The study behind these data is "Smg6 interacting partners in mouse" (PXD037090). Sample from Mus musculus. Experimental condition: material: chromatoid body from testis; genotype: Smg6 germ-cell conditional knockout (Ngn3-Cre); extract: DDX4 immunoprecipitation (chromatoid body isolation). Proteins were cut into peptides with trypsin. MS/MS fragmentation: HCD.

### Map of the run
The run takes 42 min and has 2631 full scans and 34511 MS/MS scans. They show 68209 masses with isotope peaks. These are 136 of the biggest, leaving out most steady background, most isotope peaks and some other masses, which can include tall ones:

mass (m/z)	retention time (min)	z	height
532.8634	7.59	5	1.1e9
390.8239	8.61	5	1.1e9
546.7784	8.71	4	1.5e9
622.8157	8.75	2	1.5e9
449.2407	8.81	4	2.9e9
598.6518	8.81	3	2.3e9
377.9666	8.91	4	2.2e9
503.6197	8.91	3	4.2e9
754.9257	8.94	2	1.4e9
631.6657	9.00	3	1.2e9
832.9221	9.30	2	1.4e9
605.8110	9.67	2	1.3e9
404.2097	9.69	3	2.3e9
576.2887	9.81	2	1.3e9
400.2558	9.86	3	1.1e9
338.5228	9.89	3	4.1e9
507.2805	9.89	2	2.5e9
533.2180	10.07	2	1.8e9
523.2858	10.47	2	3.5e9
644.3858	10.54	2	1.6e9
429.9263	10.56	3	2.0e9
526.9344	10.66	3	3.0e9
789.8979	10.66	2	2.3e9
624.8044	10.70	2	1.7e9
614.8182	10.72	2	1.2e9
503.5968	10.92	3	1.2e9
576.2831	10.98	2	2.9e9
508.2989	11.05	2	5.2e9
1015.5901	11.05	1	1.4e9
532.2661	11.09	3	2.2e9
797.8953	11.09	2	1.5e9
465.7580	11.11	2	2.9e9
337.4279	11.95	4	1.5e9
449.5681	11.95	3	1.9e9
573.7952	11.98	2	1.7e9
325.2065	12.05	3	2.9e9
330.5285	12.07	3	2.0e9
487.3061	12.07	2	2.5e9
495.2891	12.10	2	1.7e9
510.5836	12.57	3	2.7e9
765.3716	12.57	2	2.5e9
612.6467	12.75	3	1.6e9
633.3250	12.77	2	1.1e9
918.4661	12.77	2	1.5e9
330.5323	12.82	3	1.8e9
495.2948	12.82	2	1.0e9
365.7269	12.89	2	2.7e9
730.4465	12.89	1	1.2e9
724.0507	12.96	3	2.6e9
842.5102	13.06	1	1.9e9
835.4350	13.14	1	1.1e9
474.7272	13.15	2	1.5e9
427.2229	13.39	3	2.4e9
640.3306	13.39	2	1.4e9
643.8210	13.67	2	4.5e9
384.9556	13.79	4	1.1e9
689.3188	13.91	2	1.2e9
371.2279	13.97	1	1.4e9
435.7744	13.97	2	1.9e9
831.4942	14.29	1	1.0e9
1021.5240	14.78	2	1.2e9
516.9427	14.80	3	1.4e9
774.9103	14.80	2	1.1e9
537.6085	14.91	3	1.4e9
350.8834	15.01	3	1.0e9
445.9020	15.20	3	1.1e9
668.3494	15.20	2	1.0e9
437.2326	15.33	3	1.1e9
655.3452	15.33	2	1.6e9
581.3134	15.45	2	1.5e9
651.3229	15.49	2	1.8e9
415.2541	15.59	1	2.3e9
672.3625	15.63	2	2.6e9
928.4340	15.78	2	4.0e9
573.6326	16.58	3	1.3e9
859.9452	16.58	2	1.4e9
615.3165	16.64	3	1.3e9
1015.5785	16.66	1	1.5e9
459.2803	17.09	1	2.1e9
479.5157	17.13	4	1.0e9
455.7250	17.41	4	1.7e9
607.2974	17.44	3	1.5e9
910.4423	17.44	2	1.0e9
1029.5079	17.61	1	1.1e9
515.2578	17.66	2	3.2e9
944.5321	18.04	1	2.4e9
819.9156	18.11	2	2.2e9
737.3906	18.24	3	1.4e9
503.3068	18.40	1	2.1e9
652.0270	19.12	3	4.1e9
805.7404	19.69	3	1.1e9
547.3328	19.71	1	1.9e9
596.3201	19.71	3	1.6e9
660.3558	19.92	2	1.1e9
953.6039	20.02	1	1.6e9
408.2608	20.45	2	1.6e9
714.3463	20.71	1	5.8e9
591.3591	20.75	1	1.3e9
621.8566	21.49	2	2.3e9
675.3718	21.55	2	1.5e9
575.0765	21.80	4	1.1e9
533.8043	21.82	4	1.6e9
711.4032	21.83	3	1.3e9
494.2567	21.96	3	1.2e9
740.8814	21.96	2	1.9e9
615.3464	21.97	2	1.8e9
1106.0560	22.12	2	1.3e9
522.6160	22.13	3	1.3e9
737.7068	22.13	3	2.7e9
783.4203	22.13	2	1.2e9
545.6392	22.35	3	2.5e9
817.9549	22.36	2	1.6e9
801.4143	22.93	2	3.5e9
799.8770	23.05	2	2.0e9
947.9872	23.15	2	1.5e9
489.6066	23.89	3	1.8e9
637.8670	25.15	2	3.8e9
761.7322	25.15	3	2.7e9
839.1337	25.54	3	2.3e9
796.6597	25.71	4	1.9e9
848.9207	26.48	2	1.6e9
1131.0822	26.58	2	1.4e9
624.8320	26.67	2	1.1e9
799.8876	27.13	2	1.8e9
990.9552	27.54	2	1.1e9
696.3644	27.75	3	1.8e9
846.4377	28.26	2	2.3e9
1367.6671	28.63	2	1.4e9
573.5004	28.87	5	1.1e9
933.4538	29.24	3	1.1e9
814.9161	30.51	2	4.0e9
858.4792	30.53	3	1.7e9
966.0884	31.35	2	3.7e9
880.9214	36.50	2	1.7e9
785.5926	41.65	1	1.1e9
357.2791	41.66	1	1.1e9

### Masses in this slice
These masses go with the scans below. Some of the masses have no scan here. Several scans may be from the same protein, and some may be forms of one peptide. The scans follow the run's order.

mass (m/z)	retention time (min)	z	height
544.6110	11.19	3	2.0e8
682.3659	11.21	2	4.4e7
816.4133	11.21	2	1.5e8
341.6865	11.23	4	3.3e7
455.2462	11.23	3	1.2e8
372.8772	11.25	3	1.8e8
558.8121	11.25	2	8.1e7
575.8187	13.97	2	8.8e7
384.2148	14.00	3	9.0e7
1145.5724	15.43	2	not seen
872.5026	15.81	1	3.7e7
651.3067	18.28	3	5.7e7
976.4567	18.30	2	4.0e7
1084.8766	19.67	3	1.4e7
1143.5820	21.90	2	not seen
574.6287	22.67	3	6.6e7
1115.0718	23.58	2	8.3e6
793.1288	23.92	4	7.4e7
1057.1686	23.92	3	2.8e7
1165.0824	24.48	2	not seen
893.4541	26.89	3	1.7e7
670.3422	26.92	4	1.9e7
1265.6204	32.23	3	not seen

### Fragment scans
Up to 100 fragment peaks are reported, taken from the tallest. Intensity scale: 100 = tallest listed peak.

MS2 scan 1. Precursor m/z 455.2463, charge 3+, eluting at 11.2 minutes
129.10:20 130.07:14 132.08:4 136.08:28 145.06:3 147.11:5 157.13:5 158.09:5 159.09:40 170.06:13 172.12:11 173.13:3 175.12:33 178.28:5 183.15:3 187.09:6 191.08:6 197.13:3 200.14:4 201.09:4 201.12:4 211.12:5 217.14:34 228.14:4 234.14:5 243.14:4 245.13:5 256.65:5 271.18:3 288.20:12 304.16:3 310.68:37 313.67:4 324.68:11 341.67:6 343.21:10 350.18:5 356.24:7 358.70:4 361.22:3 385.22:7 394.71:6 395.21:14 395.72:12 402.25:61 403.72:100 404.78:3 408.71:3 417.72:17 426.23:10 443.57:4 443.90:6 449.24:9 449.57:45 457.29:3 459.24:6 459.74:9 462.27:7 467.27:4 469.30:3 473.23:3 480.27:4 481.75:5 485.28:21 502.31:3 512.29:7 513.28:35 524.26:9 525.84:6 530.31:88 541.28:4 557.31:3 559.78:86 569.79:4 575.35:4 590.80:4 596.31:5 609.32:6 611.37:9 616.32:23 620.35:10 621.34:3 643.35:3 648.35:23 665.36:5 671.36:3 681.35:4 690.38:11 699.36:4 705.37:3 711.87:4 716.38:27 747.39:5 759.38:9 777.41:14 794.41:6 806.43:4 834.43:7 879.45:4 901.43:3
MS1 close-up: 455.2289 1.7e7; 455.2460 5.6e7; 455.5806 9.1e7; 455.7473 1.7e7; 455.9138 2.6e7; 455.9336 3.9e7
Candidate peptides:
1. ARKEYWQNLR - 99%
Assignments:
136.08,immonium Y
158.09,y1-NH3
159.09,immonium W
175.12,y1
211.12,b2-NH3
228.14,b2
234.14,b4-H2O^2
243.14,b4^2
271.18,y2-NH3
288.20,y2
324.68,b5^2
350.18,y5-NH3^2
356.24,b3
358.70,y5^2
385.22,y3-NH3
402.25,y3
408.71,b6-H2O^2
417.72,b6^2
449.24,precursor-H2O^3
449.57,precursor-NH3^3
457.29,a4
467.27,b4-H2O
473.23,b7-NH3^2
481.75,b7^2
485.28,b4
512.29,y4-H2O
513.28,y4-NH3
530.31,y4
620.35,a5
648.35,b5
699.36,y5-NH3
716.38,y5
806.43,a6
834.43,b6
879.45,y6
Likely also present: KVAC[Carbamidomethyl]IGAWHPAR (3+, m/z 455.91): y3 343.21, b4 459.24, y4 480.27, y7 794.41

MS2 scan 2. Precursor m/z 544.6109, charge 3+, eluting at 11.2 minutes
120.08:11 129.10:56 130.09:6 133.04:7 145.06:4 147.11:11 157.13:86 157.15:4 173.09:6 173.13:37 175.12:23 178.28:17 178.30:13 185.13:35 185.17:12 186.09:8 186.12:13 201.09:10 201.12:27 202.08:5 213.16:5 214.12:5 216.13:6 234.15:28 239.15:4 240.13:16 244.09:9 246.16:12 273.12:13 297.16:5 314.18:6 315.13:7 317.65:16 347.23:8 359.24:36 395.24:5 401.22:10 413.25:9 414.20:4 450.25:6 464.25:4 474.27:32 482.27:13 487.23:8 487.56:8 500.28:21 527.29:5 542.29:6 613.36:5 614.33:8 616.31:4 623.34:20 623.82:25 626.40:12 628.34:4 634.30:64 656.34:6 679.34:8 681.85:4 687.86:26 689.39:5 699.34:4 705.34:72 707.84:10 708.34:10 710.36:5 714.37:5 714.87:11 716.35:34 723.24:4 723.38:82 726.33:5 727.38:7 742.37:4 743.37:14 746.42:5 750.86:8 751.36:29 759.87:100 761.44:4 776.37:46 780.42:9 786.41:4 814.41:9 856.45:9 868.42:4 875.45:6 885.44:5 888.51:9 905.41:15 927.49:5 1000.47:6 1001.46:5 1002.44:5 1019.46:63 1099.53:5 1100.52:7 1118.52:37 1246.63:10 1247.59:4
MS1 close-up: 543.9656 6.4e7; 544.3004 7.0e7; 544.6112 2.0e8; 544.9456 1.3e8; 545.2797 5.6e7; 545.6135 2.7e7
Candidate peptides:
1. ISGQKVNEAAC[Carbamidomethyl]DIAR - 99%
Assignments:
133.04,immonium C(cam)
145.06,int(SG)
157.13,int(IA-CO)
173.09,int(EA-CO)
173.13,a2
175.12,y1
185.13,int(IA)
186.09,int(GQ)
186.12,int(VN-CO)
201.09,int(EA)
201.12,b2
214.12,int(VN)
240.13,b3-H2O
244.09,int(NE)
246.16,y2
273.12,int(SGQ)
314.18,int(GQK)
315.13,int(NEA)
317.65,y5^2
359.24,y3
401.22,int(SGQK)
413.25,int(GQKV)
414.20,int(VNEA)
464.25,b9^2
474.27,y4
634.30,y5
705.34,y6
707.84,y13-NH3^2
708.34,y13-NH3^2 iso1
716.35,y13^2
750.86,y14-H2O^2
751.36,y14-NH3^2
759.87,y14^2
776.37,y7
856.45,b8
905.41,y8
927.49,b9
1002.44,y9-NH3
1019.46,y9
1100.52,y10-H2O
1118.52,y10
1246.63,y11

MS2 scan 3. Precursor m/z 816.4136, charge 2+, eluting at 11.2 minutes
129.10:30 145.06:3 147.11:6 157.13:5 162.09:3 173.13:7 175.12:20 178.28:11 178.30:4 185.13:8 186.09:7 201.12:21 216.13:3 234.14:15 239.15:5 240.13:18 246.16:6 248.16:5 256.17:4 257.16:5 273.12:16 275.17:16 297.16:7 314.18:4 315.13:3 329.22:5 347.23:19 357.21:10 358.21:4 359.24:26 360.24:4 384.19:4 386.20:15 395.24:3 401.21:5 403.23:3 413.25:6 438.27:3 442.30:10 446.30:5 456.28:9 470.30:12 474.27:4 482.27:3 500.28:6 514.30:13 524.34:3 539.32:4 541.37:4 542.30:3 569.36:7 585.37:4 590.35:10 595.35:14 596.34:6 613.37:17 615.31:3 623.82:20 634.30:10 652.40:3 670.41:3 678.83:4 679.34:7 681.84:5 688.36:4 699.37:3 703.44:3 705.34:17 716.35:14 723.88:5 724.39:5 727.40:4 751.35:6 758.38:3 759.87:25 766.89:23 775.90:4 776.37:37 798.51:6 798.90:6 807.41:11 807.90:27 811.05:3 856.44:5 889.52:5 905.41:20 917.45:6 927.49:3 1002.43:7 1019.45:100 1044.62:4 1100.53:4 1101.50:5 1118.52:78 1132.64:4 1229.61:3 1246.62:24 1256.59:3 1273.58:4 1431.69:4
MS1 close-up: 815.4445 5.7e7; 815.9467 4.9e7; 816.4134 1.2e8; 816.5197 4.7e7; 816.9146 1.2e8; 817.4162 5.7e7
The same neutral mass as scan 2, in a different charge state and at about the same time. Shared peaks include that scan's y6, y7, y8, y9, y10, y11, y13^2 and y14^2.
Candidate peptides:
1. ISGQKVNEAAC[Carbamidomethyl]DIAR - 99%
Assignments:
145.06,int(SG)
157.13,int(IA-CO)
173.13,a2
175.12,y1
185.13,int(IA)
186.09,int(GQ)
201.12,b2
240.13,b3-H2O
246.16,y2
257.16,int(QK)
273.12,int(SGQ)
314.18,int(GQK)
315.13,int(NEA)
358.21,a4
359.24,y3
386.20,b4
401.21,int(SGQK)
413.25,int(GQKV)
474.27,y4
514.30,b5
585.37,a6
595.35,b6-H2O
596.34,b6-NH3
613.37,b6
623.82,y11^2
634.30,y5
678.83,y12-H2O^2
679.34,y12-NH3^2
705.34,y6
716.35,y13^2
727.40,b7
751.35,y14-NH3^2
759.87,y14^2
776.37,y7
807.41,precursor-H2O^2
807.90,precursor-NH3^2
905.41,y8
927.49,b9
1002.43,y9-NH3
1019.45,y9
1100.53,y10-H2O
1101.50,y10-NH3
1118.52,y10
1246.62,y11
1273.58,b12
1431.69,y13

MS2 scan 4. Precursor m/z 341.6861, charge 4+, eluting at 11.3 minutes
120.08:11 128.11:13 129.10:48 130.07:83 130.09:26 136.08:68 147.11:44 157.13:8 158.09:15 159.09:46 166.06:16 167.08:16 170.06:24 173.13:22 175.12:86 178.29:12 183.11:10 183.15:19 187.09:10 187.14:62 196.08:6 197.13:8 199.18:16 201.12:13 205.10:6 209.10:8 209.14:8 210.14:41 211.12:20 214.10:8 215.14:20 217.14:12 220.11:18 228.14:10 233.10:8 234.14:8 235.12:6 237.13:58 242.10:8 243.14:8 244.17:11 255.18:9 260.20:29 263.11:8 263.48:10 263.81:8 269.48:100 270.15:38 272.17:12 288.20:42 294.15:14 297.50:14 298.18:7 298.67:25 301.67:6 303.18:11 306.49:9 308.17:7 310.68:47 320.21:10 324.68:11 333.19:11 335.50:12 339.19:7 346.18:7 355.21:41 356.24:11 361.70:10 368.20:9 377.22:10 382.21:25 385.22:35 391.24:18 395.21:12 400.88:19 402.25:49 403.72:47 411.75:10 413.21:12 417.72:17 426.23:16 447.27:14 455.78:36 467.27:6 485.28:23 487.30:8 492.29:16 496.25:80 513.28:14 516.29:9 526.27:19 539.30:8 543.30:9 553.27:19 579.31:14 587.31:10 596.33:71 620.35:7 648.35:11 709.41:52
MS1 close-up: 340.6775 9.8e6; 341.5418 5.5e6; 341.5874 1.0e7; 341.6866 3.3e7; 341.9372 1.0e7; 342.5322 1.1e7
The same neutral mass as scan 1, at another charge and at about the same time. Shared peaks include scan 1's b4, b4^2, b5, b5^2, b6^2, y1, y2 and y3.
Candidate peptides:
1. ARKEYWQNLR - 99%
Assignments:
136.08,immonium Y
158.09,y1-NH3
159.09,immonium W
175.12,y1
211.12,b2-NH3
228.14,b2
234.14,b4-H2O^2
243.14,b4^2
288.20,y2
324.68,b5^2
356.24,b3
385.22,y3-NH3
402.25,y3
417.72,b6^2
467.27,b4-H2O
485.28,b4
513.28,y4-NH3
620.35,a5
648.35,b5

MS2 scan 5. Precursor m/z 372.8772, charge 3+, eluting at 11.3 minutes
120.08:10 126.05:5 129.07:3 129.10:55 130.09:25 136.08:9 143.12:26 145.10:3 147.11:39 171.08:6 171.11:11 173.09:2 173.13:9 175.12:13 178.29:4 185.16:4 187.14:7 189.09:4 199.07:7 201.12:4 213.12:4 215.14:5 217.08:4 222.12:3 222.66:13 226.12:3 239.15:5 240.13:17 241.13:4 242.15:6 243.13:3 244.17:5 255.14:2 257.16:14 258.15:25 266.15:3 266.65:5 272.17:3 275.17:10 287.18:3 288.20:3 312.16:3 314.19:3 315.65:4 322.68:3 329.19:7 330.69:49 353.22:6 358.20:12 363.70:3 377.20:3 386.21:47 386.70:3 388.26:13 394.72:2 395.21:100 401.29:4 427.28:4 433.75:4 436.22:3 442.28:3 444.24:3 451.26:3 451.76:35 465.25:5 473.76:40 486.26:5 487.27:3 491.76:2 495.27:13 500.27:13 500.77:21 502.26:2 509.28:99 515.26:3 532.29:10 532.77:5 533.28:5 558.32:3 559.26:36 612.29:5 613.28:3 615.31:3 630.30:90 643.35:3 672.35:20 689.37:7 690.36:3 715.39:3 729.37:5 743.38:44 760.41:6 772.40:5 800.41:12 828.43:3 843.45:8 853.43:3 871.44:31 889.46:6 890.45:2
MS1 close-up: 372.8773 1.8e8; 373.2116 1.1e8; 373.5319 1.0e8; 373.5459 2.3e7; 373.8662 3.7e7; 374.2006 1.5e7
Candidate peptides:
1. VATRWDIQK - 99%
Assignments:
129.10,y1-H2O
130.09,y1-NH3
143.12,a2
147.11,y1
171.11,b2
244.17,a3
257.16,y2-H2O
258.15,y2-NH3
275.17,y2
329.19,int(ATR)
388.26,y3
444.24,int(TRW)
465.25,y7-NH3^2
473.76,y7^2
500.27,y8-H2O^2
500.77,y8-NH3^2
509.28,y8^2
559.26,int(TRWD)
689.37,y5
729.37,b6
828.43,y6-NH3

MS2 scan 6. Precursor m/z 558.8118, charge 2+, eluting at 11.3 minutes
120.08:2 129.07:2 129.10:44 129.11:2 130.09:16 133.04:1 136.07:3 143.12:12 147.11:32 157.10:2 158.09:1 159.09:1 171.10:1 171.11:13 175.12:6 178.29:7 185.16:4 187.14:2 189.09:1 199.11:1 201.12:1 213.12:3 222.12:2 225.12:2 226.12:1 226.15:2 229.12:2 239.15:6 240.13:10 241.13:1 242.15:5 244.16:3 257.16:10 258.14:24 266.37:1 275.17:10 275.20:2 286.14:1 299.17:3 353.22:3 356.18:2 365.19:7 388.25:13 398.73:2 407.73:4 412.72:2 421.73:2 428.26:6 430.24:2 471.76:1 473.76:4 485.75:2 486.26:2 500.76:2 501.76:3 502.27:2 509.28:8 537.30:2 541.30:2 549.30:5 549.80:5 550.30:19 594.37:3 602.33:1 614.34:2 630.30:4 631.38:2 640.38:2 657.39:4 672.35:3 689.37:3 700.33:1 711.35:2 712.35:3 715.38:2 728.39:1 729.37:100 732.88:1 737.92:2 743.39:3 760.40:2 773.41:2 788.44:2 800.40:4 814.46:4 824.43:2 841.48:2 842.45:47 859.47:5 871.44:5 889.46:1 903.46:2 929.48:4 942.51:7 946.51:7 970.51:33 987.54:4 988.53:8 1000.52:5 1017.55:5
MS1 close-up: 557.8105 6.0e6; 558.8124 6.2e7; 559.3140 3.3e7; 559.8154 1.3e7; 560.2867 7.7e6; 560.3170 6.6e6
Same neutral mass as scan 5, at another charge and at about the same time. The peaks in common include that scan's b2, b6, y1, y2, y3, y7^2 and y8^2.
Candidate peptides:
1. VATRWDIQK - 99%
Assignments:
129.10,y1-H2O
129.11,immonium R
130.09,y1-NH3
143.12,a2
147.11,y1
159.09,immonium W
171.11,b2
201.12,int(DI-CO)
229.12,int(DI)
242.15,int(IQ)
244.16,a3
257.16,y2-H2O
258.14,y2-NH3
275.17,y2
356.18,b6-H2O^2
365.19,b6^2
388.25,y3
412.72,b7-H2O^2
421.73,b7^2
428.26,b4
473.76,y7^2
485.75,b8^2
500.76,y8-NH3^2
509.28,y8^2
549.80,precursor-H2O^2
550.30,precursor-NH3^2
614.34,b5
712.35,b6-NH3
729.37,b6
814.46,a7
824.43,b7-H2O
842.45,b7
929.48,y7-NH3
942.51,a8
946.51,y7
970.51,b8
1000.52,y8-NH3
1017.55,y8

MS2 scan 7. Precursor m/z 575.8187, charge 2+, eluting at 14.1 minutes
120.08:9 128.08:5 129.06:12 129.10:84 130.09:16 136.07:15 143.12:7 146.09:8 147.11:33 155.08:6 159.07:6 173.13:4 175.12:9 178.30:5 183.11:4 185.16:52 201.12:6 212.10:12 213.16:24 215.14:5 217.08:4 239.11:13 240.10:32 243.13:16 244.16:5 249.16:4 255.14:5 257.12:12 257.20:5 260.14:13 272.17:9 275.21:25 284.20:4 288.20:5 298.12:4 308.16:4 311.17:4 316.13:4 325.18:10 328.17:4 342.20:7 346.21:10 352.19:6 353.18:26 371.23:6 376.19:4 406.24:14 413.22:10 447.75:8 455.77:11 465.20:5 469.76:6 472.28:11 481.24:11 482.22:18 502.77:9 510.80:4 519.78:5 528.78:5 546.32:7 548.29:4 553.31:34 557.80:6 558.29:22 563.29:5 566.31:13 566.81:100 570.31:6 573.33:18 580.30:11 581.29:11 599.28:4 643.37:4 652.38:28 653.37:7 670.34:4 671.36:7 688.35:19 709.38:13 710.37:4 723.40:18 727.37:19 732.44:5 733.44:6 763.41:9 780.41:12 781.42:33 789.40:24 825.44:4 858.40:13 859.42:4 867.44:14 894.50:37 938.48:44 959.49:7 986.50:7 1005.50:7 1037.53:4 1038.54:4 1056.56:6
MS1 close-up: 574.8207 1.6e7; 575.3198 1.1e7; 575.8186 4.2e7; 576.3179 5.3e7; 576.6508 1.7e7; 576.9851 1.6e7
Candidate peptides:
1. QQLEVFMKK - 99%
Assignments:
120.08,immonium F
129.10,y1-H2O
130.09,y1-NH3
147.11,y1
215.14,int(LE-CO)
239.11,b2-H2O
240.10,b2-NH3
243.13,int(LE)
257.12,b2
257.20,y2-H2O
260.14,int(MK)
275.21,y2
342.20,int(LEV)
352.19,b3-H2O
353.18,b3-NH3
406.24,y3
447.75,y7^2
481.24,b4-H2O
482.22,b4-NH3
553.31,y4
566.81,precursor-H2O^2
580.30,b5-H2O
581.29,b5-NH3
652.38,y5
727.37,b6-H2O
763.41,y6-H2O
781.42,y6
858.40,b7-H2O
894.50,y7
986.50,b8-H2O
Likely also present: KGEKDIPGLTDTTVPR (3+, m/z 576.32): y1 175.12, y2 272.17, y4 472.28, b5 558.29, y5 573.33, b6 671.36, y6 688.35, y7 789.40, b8 825.44, y10 1056.56

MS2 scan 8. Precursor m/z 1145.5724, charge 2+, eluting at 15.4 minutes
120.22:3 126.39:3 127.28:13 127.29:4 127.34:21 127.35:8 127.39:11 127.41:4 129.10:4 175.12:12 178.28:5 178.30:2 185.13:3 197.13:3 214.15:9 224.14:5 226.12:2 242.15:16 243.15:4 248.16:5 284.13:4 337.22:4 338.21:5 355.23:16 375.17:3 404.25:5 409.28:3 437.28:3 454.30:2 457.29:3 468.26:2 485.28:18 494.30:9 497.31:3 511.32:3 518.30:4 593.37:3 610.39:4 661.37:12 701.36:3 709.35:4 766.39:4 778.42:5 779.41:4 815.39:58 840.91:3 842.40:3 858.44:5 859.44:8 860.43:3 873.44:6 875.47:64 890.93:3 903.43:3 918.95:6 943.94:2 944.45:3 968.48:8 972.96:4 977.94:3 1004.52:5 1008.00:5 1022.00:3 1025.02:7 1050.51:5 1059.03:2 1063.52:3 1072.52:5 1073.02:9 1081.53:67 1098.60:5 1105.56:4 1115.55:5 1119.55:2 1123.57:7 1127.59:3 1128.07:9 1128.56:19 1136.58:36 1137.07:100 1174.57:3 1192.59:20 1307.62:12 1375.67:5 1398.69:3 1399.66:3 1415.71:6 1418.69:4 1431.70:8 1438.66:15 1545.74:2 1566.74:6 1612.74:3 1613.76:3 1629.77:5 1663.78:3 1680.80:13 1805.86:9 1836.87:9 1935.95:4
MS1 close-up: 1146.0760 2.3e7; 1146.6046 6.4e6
Candidate peptides:
1. IASGRPYNPSMSRPDAWGVTK - 99%
Assignments:
129.10,y1-H2O
185.13,b2
248.16,y2
375.17,int(PYN)
404.25,y4
457.29,a5
468.26,b5-NH3
485.28,b5
661.37,y6
709.35,b13^2
815.39,b15^2
859.44,b8
873.44,y8
903.43,y16^2
943.94,b17^2
944.45,b17^2 iso1
972.96,y17-NH3^2
1022.00,b19^2
1063.52,b20-H2O^2
1072.52,b20^2
1073.02,b20^2 iso1
1136.58,precursor-H2O^2
1137.07,precursor-NH3^2
1174.57,b11
1431.70,y13
1545.74,y14
1612.74,b15-NH3
1629.77,b15
1805.86,y16

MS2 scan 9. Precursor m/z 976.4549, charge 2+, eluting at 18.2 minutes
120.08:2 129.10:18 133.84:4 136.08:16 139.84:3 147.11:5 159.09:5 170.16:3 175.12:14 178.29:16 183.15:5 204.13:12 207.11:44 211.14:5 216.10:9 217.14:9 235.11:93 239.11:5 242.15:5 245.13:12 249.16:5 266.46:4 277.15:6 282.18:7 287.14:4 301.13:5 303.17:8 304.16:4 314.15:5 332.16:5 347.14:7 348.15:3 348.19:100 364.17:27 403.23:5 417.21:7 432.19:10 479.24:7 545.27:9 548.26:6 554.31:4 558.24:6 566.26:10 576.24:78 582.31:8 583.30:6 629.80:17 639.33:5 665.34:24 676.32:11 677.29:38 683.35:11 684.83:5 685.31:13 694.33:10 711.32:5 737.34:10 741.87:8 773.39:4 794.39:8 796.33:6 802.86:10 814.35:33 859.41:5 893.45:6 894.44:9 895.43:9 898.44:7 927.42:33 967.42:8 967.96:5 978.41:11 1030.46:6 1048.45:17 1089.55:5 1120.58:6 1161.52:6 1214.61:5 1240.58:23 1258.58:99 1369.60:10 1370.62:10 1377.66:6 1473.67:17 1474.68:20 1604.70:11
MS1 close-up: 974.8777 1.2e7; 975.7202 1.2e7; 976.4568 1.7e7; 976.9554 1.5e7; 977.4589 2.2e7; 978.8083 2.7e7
Candidate peptides:
1. AYLMSQPLAYHTPDC[Carbamidomethyl]GK - 99%
Assignments:
129.10,y1-H2O
136.08,immonium Y
147.11,y1
183.15,int(PL-CO)
204.13,y2
207.11,a2
211.14,int(PL)
216.10,int(SQ)
217.14,int(LM-CO)
235.11,b2
239.11,int(HT)
245.13,int(LM)
249.16,int(YL-CO)
277.15,int(YL)
282.18,int(PLA)
301.13,int(YH)
314.15,int(LMS-H2O)
332.16,int(LMS)
347.14,y3-NH3
348.19,b3
364.17,y3
479.24,b4
548.26,b5-H2O
558.24,y5-H2O
566.26,b5
576.24,y5
629.80,y11^2
676.32,b6-H2O
677.29,y6
683.35,int(PLAYHT)
684.83,y12-H2O^2
685.31,y12-NH3^2
694.33,b6
737.34,y13^2
796.33,y7-H2O
802.86,y14^2
814.35,y7
859.41,y15^2
967.96,precursor-NH3^2
1048.45,y9
1161.52,y10
1240.58,y11-H2O
1258.58,y11
1369.60,y12-NH3
1473.67,y13
1474.68,y13 iso1
1604.70,y14

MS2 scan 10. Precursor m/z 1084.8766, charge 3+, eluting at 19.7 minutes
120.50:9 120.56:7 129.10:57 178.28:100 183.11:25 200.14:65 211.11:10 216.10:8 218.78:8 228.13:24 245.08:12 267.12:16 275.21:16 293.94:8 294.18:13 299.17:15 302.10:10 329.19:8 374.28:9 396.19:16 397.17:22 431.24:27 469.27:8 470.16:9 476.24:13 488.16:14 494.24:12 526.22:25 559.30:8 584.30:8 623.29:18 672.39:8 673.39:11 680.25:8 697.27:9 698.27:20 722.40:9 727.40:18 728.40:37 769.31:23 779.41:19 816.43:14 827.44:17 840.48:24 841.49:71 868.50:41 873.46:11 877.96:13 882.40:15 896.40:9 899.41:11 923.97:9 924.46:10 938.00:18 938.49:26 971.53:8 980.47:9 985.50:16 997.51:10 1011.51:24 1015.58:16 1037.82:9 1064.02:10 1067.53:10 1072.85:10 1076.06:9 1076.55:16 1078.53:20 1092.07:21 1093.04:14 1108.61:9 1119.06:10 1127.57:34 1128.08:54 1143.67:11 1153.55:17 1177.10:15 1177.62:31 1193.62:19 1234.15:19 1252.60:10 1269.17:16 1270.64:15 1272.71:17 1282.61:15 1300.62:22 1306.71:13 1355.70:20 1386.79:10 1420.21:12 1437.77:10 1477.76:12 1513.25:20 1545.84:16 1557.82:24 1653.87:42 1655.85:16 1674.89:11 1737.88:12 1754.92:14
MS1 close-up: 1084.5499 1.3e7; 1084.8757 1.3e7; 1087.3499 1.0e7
Candidate peptides:
1. QVADEGDALVAGGVSQTPSYLSC[Carbamidomethyl]KSEVEVKK via the M+1 peak - 90%
Assignments:
129.10,y1-H2O
200.14,a2
211.11,b2-NH3
228.13,b2
275.21,y2
299.17,b3
302.10,int(DEG)
374.28,y3
396.19,b4-H2O
397.17,b4-NH3
526.22,b5-NH3
697.27,b7-H2O
698.27,b7-NH3
769.31,b8-NH3
827.44,y14^2
877.96,y15^2
882.40,b9-NH3
899.41,b9
980.47,b10-H2O
985.50,y17^2
1078.53,precursor-H2O^3
1092.07,y20^2
1119.06,y21-NH3^2
1127.57,y21^2
1128.08,y21^2 iso1
1177.10,y22^2
1193.62,y10
1252.60,b25-NH3^2
1269.17,y24^2
1282.61,b14
1306.71,y11
1653.87,y14
1737.88,y15-NH3
1754.92,y15

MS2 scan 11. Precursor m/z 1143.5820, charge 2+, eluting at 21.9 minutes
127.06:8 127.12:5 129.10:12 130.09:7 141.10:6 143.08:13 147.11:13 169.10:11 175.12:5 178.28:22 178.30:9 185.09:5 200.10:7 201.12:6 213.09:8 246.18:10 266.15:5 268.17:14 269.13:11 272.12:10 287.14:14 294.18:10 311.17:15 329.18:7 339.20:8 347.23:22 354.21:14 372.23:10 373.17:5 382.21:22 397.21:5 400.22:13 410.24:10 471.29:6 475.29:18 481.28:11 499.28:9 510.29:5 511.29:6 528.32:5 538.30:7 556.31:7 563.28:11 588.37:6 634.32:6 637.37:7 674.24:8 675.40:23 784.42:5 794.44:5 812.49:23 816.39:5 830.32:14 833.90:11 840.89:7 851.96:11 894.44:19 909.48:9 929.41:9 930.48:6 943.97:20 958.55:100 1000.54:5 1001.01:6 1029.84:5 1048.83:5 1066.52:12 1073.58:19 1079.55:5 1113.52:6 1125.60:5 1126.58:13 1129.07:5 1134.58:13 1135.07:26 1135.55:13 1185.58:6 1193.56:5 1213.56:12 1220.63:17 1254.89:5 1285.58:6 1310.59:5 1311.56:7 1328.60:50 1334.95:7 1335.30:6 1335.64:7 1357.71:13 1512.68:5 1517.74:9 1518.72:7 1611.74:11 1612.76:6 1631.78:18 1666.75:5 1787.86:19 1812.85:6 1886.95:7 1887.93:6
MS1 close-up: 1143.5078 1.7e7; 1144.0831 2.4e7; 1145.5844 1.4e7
Candidate peptides:
1. AGASIVGVNC[Carbamidomethyl]HFDPSVSLQTVK - 99%
Assignments:
129.10,y1-H2O
130.09,y1-NH3
147.11,y1
185.09,int(PS)
200.10,b3
201.12,int(SI)
213.09,int(DP)
246.18,y2
269.13,b4-H2O
287.14,b4
311.17,int(SLQ-H2O)
329.18,int(SLQ)
347.23,y3
372.23,a5
382.21,b5-H2O
400.22,b5
471.29,a6
475.29,y4
481.28,b6-H2O
499.28,b6
528.32,a7
538.30,b7-H2O
556.31,b7
588.37,y5
637.37,b8-H2O
675.40,y6
816.39,y14^2
840.89,b17-H2O^2
894.44,y16^2
943.97,y17^2
958.55,y9
1066.52,b11
1073.58,y10
1079.55,y20^2
1134.58,precursor-H2O^2
1135.07,precursor-NH3^2
1185.58,a12
1213.56,b12
1220.63,y11
1310.59,b13-H2O
1311.56,b13-NH3
1328.60,b13
1357.71,y12
1512.68,b15
1517.74,y13
1611.74,b16
1631.78,y14
1787.86,y16
1886.95,y17

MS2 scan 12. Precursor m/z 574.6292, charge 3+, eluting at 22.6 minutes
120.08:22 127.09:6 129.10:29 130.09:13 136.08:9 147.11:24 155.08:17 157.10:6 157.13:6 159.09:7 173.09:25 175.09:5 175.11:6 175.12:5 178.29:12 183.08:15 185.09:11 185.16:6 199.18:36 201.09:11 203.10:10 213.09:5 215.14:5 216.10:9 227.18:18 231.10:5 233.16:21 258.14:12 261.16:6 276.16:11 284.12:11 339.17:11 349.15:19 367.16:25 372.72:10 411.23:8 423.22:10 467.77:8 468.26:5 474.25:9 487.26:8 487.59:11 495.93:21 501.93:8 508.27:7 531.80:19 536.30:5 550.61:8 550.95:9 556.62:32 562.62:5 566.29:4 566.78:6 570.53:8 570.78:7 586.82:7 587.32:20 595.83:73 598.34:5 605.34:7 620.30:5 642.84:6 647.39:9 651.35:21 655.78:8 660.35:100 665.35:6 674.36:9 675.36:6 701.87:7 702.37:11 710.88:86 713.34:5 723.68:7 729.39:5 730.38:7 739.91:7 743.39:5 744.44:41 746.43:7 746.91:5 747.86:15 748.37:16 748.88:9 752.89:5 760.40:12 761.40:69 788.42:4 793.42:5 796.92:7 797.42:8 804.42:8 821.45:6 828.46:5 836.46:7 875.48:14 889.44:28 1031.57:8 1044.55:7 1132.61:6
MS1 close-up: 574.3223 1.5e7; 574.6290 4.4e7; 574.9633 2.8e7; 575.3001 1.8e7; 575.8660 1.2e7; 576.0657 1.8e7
Candidate peptides:
1. EATTEQQLRELFEK - 99%
Assignments:
120.08,immonium F
129.10,y1-H2O
130.09,y1-NH3
147.11,y1
173.09,a2
175.11,int(TT-CO)
183.08,b2-H2O
185.09,int(TT-H2O)
201.09,b2
203.10,int(TT)
213.09,int(TE-H2O)
231.10,int(TE)
233.16,int(LF-CO)
258.14,y2-H2O
261.16,int(LF)
276.16,y2
284.12,b3-H2O
411.23,y6^2
423.22,y3
467.77,y7^2
474.25,y11^3
531.80,y8^2
536.30,y4
586.82,y9-H2O^2
587.32,y9-NH3^2
595.83,y9^2
651.35,y10-H2O^2
660.35,y10^2
665.35,y5
701.87,y11-H2O^2
702.37,y11-H2O^2 iso1
710.88,y11^2
752.89,y12-NH3^2
761.40,y12^2
796.92,y13^2
797.42,y13^2 iso1
804.42,y6-NH3
821.45,y6

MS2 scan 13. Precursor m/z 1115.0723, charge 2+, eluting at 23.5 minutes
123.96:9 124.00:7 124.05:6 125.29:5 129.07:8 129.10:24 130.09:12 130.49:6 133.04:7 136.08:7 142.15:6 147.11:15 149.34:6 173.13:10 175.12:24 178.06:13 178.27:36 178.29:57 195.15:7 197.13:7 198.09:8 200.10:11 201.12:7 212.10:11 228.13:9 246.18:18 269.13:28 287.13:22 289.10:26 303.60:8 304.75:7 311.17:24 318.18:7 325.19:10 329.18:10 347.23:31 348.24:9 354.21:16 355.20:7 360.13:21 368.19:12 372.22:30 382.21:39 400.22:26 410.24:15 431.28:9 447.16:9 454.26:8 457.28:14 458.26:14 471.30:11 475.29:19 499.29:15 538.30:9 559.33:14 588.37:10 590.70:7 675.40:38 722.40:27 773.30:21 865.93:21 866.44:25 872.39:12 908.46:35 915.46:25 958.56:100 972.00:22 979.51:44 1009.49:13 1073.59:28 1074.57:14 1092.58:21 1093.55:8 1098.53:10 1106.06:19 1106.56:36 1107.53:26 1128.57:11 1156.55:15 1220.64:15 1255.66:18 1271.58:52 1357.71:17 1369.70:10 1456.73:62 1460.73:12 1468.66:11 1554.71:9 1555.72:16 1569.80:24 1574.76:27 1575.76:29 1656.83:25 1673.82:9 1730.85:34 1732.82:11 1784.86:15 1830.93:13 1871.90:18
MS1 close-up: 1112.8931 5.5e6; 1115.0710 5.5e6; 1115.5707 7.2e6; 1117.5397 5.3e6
Relative to scan 11, this peptide measures about 57.02 Da lighter. Shared peaks include scan 11's y3, y4, y5, y6, y9, y10, y11 and y12. Moved by the same mass: scan 11's b11 to 1009.49, b12 to 1156.55, b13 to 1271.58, y13 to 1460.73, y14 to 1574.76.
Candidate peptides:
1. AGASIVGVNCHFDPSVSLQTVK - 99%
Assignments:
129.07,b2
129.10,y1-H2O
130.09,y1-NH3
147.11,y1
173.13,int(SI-CO)
200.10,b3
201.12,int(SI)
246.18,y2
269.13,b4-H2O
287.13,b4
311.17,int(SLQ-H2O)
329.18,int(SLQ)
347.23,y3
372.22,a5
382.21,b5-H2O
400.22,b5
457.28,y4-H2O
458.26,y4-NH3
475.29,y4
499.29,b6
538.30,b7-H2O
588.37,y5
675.40,y6
865.93,y16^2
866.44,y16^2 iso1
915.46,y17^2
958.56,y9
972.00,y18^2
1009.49,b11
1073.59,y10
1106.06,precursor-H2O^2
1106.56,precursor-NH3^2
1156.55,b12
1220.64,y11
1271.58,b13
1357.71,y12
1460.73,y13
1574.76,y14
1575.76,y14 iso1
1673.82,y15
1730.85,y16

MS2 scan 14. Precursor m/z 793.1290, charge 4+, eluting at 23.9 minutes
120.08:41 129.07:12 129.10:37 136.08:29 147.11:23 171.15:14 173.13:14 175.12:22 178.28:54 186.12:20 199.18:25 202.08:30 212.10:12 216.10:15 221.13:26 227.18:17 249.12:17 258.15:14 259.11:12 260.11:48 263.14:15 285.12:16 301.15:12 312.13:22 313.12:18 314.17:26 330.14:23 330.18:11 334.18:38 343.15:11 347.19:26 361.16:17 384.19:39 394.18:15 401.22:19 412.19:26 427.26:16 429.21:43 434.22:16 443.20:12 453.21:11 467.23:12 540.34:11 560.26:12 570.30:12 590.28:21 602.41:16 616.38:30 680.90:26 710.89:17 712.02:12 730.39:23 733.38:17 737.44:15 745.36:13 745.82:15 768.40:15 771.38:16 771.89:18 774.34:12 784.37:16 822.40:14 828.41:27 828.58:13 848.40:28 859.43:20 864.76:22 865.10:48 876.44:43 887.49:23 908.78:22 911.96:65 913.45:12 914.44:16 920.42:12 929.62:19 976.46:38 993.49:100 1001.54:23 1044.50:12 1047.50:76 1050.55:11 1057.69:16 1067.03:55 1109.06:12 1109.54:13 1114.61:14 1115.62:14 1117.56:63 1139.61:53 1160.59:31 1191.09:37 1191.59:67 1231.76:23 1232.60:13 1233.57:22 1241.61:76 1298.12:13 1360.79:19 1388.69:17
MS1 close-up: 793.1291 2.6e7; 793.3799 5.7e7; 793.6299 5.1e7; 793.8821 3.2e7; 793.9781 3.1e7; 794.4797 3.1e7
Candidate peptides:
1. AGSNVMQTFTFYASEDKLENRGNYVAEK - 99%
Assignments:
120.08,immonium F
129.07,b2
129.10,y1-H2O
136.08,immonium Y
147.11,y1
216.10,b3
258.15,y2-H2O
259.11,int(GSN)
301.15,int(SNV)
312.13,b4-H2O
313.12,b4-NH3
330.14,b4
334.18,int(YVA)
343.15,int(MQT-H2O)
347.19,y3
361.16,int(MQT)
401.22,a5
412.19,b5-NH3
429.21,b5
560.26,b6
710.89,y12^2
745.36,y19^3
768.40,y13^2
876.44,y15^2
911.96,y16^2
914.44,y23^3
993.49,y17^2
1050.55,y9
1067.03,y18^2
1109.06,y19-NH3^2
1117.56,y19^2
1191.09,y20^2
1191.59,y20^2 iso1
1232.60,y21-H2O^2
1241.61,y21^2

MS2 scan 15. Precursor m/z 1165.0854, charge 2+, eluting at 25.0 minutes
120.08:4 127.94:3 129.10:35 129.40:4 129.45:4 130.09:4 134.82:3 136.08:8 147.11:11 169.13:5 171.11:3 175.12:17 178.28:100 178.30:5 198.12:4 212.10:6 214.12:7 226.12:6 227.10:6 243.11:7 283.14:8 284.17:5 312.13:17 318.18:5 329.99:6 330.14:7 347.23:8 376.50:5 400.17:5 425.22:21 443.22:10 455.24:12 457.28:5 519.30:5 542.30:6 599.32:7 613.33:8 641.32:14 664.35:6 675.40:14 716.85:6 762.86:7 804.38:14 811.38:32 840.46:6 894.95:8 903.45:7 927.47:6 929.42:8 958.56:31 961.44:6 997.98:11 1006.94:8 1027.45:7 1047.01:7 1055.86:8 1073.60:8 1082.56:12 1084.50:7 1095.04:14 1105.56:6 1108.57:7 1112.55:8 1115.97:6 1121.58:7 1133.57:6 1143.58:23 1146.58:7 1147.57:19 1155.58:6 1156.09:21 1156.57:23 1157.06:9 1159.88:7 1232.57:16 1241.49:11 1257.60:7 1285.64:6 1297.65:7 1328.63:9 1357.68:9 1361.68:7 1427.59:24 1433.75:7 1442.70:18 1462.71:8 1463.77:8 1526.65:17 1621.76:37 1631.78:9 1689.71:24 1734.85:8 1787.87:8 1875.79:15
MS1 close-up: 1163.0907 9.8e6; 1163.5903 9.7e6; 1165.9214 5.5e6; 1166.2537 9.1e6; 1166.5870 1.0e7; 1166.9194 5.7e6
Compared with scan 11, this peptide measures about 43.01 Da heavier. The peaks in common include scan 11's y1, y3, y6, y9, y14 and y16. Moved by the same mass: that scan's b3 to 243.11, b4 to 330.14, b5 to 443.22, b6 to 542.30, b7 to 599.32.
Candidate peptides:
1. [Carbamyl]-AGASIVGVNC[Carbamidomethyl]HFDPSVSLQTVK - 85%
2. another sequence or form - 15%
Assignments:
120.08,immonium F
129.10,y1-H2O
130.09,y1-NH3
147.11,y1
243.11,b3
312.13,b4-H2O
330.14,b4
347.23,y3
425.22,b5-H2O
443.22,b5
457.28,y4-H2O
542.30,b6
599.32,b7
675.40,y6
958.56,y9
1073.60,y10
1156.09,precursor-H2O^2
1156.57,precursor-NH3^2
1631.78,y14
1787.87,y16

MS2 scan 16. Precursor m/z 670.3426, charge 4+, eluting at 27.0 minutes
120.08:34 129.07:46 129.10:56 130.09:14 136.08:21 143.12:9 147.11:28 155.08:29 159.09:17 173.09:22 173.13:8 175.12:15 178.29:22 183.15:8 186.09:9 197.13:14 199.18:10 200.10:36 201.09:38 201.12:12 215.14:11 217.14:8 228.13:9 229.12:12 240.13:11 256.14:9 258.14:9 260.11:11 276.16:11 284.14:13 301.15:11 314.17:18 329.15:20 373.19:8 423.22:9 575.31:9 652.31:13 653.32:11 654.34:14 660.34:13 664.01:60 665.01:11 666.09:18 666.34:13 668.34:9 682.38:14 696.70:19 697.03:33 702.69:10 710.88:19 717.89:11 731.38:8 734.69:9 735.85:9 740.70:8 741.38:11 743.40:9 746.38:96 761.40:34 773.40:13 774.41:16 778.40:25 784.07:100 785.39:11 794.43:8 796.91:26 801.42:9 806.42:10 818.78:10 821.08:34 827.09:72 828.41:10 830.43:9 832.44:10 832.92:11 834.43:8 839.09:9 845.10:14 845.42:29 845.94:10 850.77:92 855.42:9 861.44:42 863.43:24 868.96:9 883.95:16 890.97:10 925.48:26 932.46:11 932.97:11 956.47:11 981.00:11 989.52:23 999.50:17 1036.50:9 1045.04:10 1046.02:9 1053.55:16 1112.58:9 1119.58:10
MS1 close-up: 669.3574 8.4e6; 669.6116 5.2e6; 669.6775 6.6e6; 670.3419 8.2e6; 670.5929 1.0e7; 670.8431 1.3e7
Compared with scan 12, this peptide measures about 956.48 Da heavier. Shared peaks include that scan's y1, y2, y3, y11^2, y12^2 and y13^2.
Candidate peptides:
1. GAAELMQQKEATTEQQLRELFEK - 99%
Assignments:
120.08,immonium F
129.07,b2
129.10,y1-H2O
130.09,y1-NH3
147.11,y1
155.08,int(AT-H2O)
173.09,int(AT)
200.10,b3
201.09,int(AE)
258.14,y2-H2O
260.11,int(MQ)
276.16,y2
301.15,a4
314.17,int(AEL)
329.15,b4
373.19,int(LMQ)
423.22,y3
666.09,precursor-NH3^4
666.34,precursor-NH3^4 iso1
702.69,y17^3
710.88,y11^2
735.85,b14-H2O^2
746.38,y18^3
761.40,y12^2
784.07,y19^3
796.91,y13^2
827.09,y20^3
850.77,y21^3
861.44,y14^2
925.48,y15^2
981.00,y16-NH3^2
989.52,y16^2
1045.04,y17-NH3^2
1053.55,y17^2

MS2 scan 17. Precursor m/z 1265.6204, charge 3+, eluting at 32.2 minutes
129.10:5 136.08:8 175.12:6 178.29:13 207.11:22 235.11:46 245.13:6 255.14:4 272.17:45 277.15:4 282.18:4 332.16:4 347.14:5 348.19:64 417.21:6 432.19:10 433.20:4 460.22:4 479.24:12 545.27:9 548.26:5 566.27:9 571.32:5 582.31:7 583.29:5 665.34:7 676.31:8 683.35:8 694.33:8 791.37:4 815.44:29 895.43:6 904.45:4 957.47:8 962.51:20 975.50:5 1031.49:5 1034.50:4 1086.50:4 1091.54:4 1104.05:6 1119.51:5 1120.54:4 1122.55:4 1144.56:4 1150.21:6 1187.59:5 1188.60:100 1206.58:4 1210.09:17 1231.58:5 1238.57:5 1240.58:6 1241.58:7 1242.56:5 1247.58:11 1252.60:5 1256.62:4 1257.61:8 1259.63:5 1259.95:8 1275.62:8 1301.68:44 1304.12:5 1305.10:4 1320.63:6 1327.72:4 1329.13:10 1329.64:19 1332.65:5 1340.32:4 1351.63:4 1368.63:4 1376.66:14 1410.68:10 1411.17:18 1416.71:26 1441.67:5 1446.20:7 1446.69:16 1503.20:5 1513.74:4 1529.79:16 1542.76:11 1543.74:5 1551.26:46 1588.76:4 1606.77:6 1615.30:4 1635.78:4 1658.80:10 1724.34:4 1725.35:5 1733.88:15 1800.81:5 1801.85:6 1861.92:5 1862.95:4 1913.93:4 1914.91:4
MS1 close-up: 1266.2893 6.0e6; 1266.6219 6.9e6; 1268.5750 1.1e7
Compared with scan 9, this peptide measures about 1842.94 Da heavier. The peaks in common include that scan's b2, b3, b4, b5 and b6. Shifted by that mass, divided by the ion's charge: that scan's y11^2 to 1551.26 (y27^2 here), y13^2 to 1658.80 (y29^2 here), y14^2 to 1724.34 (y30^2 here).
Candidate peptides:
1. AYLMSQPLAYHTPDC[Carbamidomethyl]GKQGFIDLPEFPFGLEPR - 99%
Assignments:
136.08,immonium Y
175.12,y1
207.11,a2
235.11,b2
245.13,int(LM)
255.14,y2-NH3
272.17,y2
277.15,y5-H2O^2
282.18,int(PLA)
332.16,int(LMS)
347.14,int(MSQ)
348.19,b3
460.22,int(LMSQ)
479.24,b4
548.26,b5-H2O
566.27,b5
571.32,y5
582.31,int(PLAYH)
676.31,b6-H2O
683.35,int(PLAYHT)
694.33,b6
791.37,b7
815.44,y7
904.45,b8
957.47,b9-H2O
962.51,y8
975.50,b9
1031.49,b18^2
1091.54,y9
1104.05,y19^2
1120.54,b10-H2O
1188.60,y10
1210.09,y21^2
1238.57,b22-H2O^2
1247.58,b22^2
1257.61,b11-H2O
1259.63,precursor-H2O^3
1259.95,precursor-NH3^3
1275.62,b11
1301.68,y11
1304.12,b23^2
1320.63,y23-NH3^2
1329.13,y23^2
1329.64,y23^2 iso1
1376.66,b12
1410.68,y24^2
1411.17,y24^2 iso1
1416.71,y12
1446.20,y25^2
1446.69,y25^2 iso1
1529.79,y13
1542.76,y27-NH3^2
1551.26,y27^2
1588.76,b14
1606.77,y28-NH3^2
1615.30,y28^2
1658.80,y29^2
1724.34,y30^2
1733.88,y15
1801.85,b32-H2O^2
1861.92,y16

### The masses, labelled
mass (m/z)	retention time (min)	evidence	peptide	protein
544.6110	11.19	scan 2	ISGQKVNEAAC[Carbamidomethyl]DIAR	Bhmt
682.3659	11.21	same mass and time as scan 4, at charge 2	ARKEYWQNLR	Bhmt
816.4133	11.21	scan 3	ISGQKVNEAAC[Carbamidomethyl]DIAR	Bhmt
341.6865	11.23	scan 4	ARKEYWQNLR	Bhmt
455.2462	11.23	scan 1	ARKEYWQNLR	Bhmt
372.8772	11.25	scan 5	VATRWDIQK	Bhmt (or a close relative)
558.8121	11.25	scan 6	VATRWDIQK	Bhmt (or a close relative)
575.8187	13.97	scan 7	QQLEVFMKK	Bhmt
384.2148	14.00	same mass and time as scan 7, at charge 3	QQLEVFMKK	Bhmt
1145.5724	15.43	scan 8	IASGRPYNPSMSRPDAWGVTK	Bhmt
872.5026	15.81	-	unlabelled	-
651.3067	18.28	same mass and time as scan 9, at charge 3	AYLMSQPLAYHTPDC[Carbamidomethyl]GK	Bhmt
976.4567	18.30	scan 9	AYLMSQPLAYHTPDC[Carbamidomethyl]GK	Bhmt
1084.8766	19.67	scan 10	QVADEGDALVAGGVSQTPSYLSC[Carbamidomethyl]KSEVEVKK via the M+1 peak	Bhmt
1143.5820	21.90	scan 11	AGASIVGVNC[Carbamidomethyl]HFDPSVSLQTVK	Bhmt
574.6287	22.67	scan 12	EATTEQQLRELFEK	Bhmt
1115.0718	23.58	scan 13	AGASIVGVNCHFDPSVSLQTVK	Bhmt
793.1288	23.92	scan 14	AGSNVMQTFTFYASEDKLENRGNYVAEK	Bhmt
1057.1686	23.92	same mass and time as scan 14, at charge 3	AGSNVMQTFTFYASEDKLENRGNYVAEK	Bhmt
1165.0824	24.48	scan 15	[Carbamyl]-AGASIVGVNC[Carbamidomethyl]HFDPSVSLQTVK	Bhmt
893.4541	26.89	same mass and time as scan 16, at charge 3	GAAELMQQKEATTEQQLRELFEK	Bhmt
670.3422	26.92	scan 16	GAAELMQQKEATTEQQLRELFEK	Bhmt
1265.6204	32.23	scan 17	AYLMSQPLAYHTPDC[Carbamidomethyl]GKQGFIDLPEFPFGLEPR	Bhmt

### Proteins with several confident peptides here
- Scans 1, 2, 3, 4, 5, 6, 7, 8, 9, 10, 11, 12, 13, 14, 15, 16 and 17: 12 peptides of Betaine--homocysteine S-methyltransferase 1 (Bhmt, O35490). These scans cover residues 66-139, 143-151, 208-229, 242-283 and 347-400 of its 407 residues. 1 of the peptides could also come from a close relative.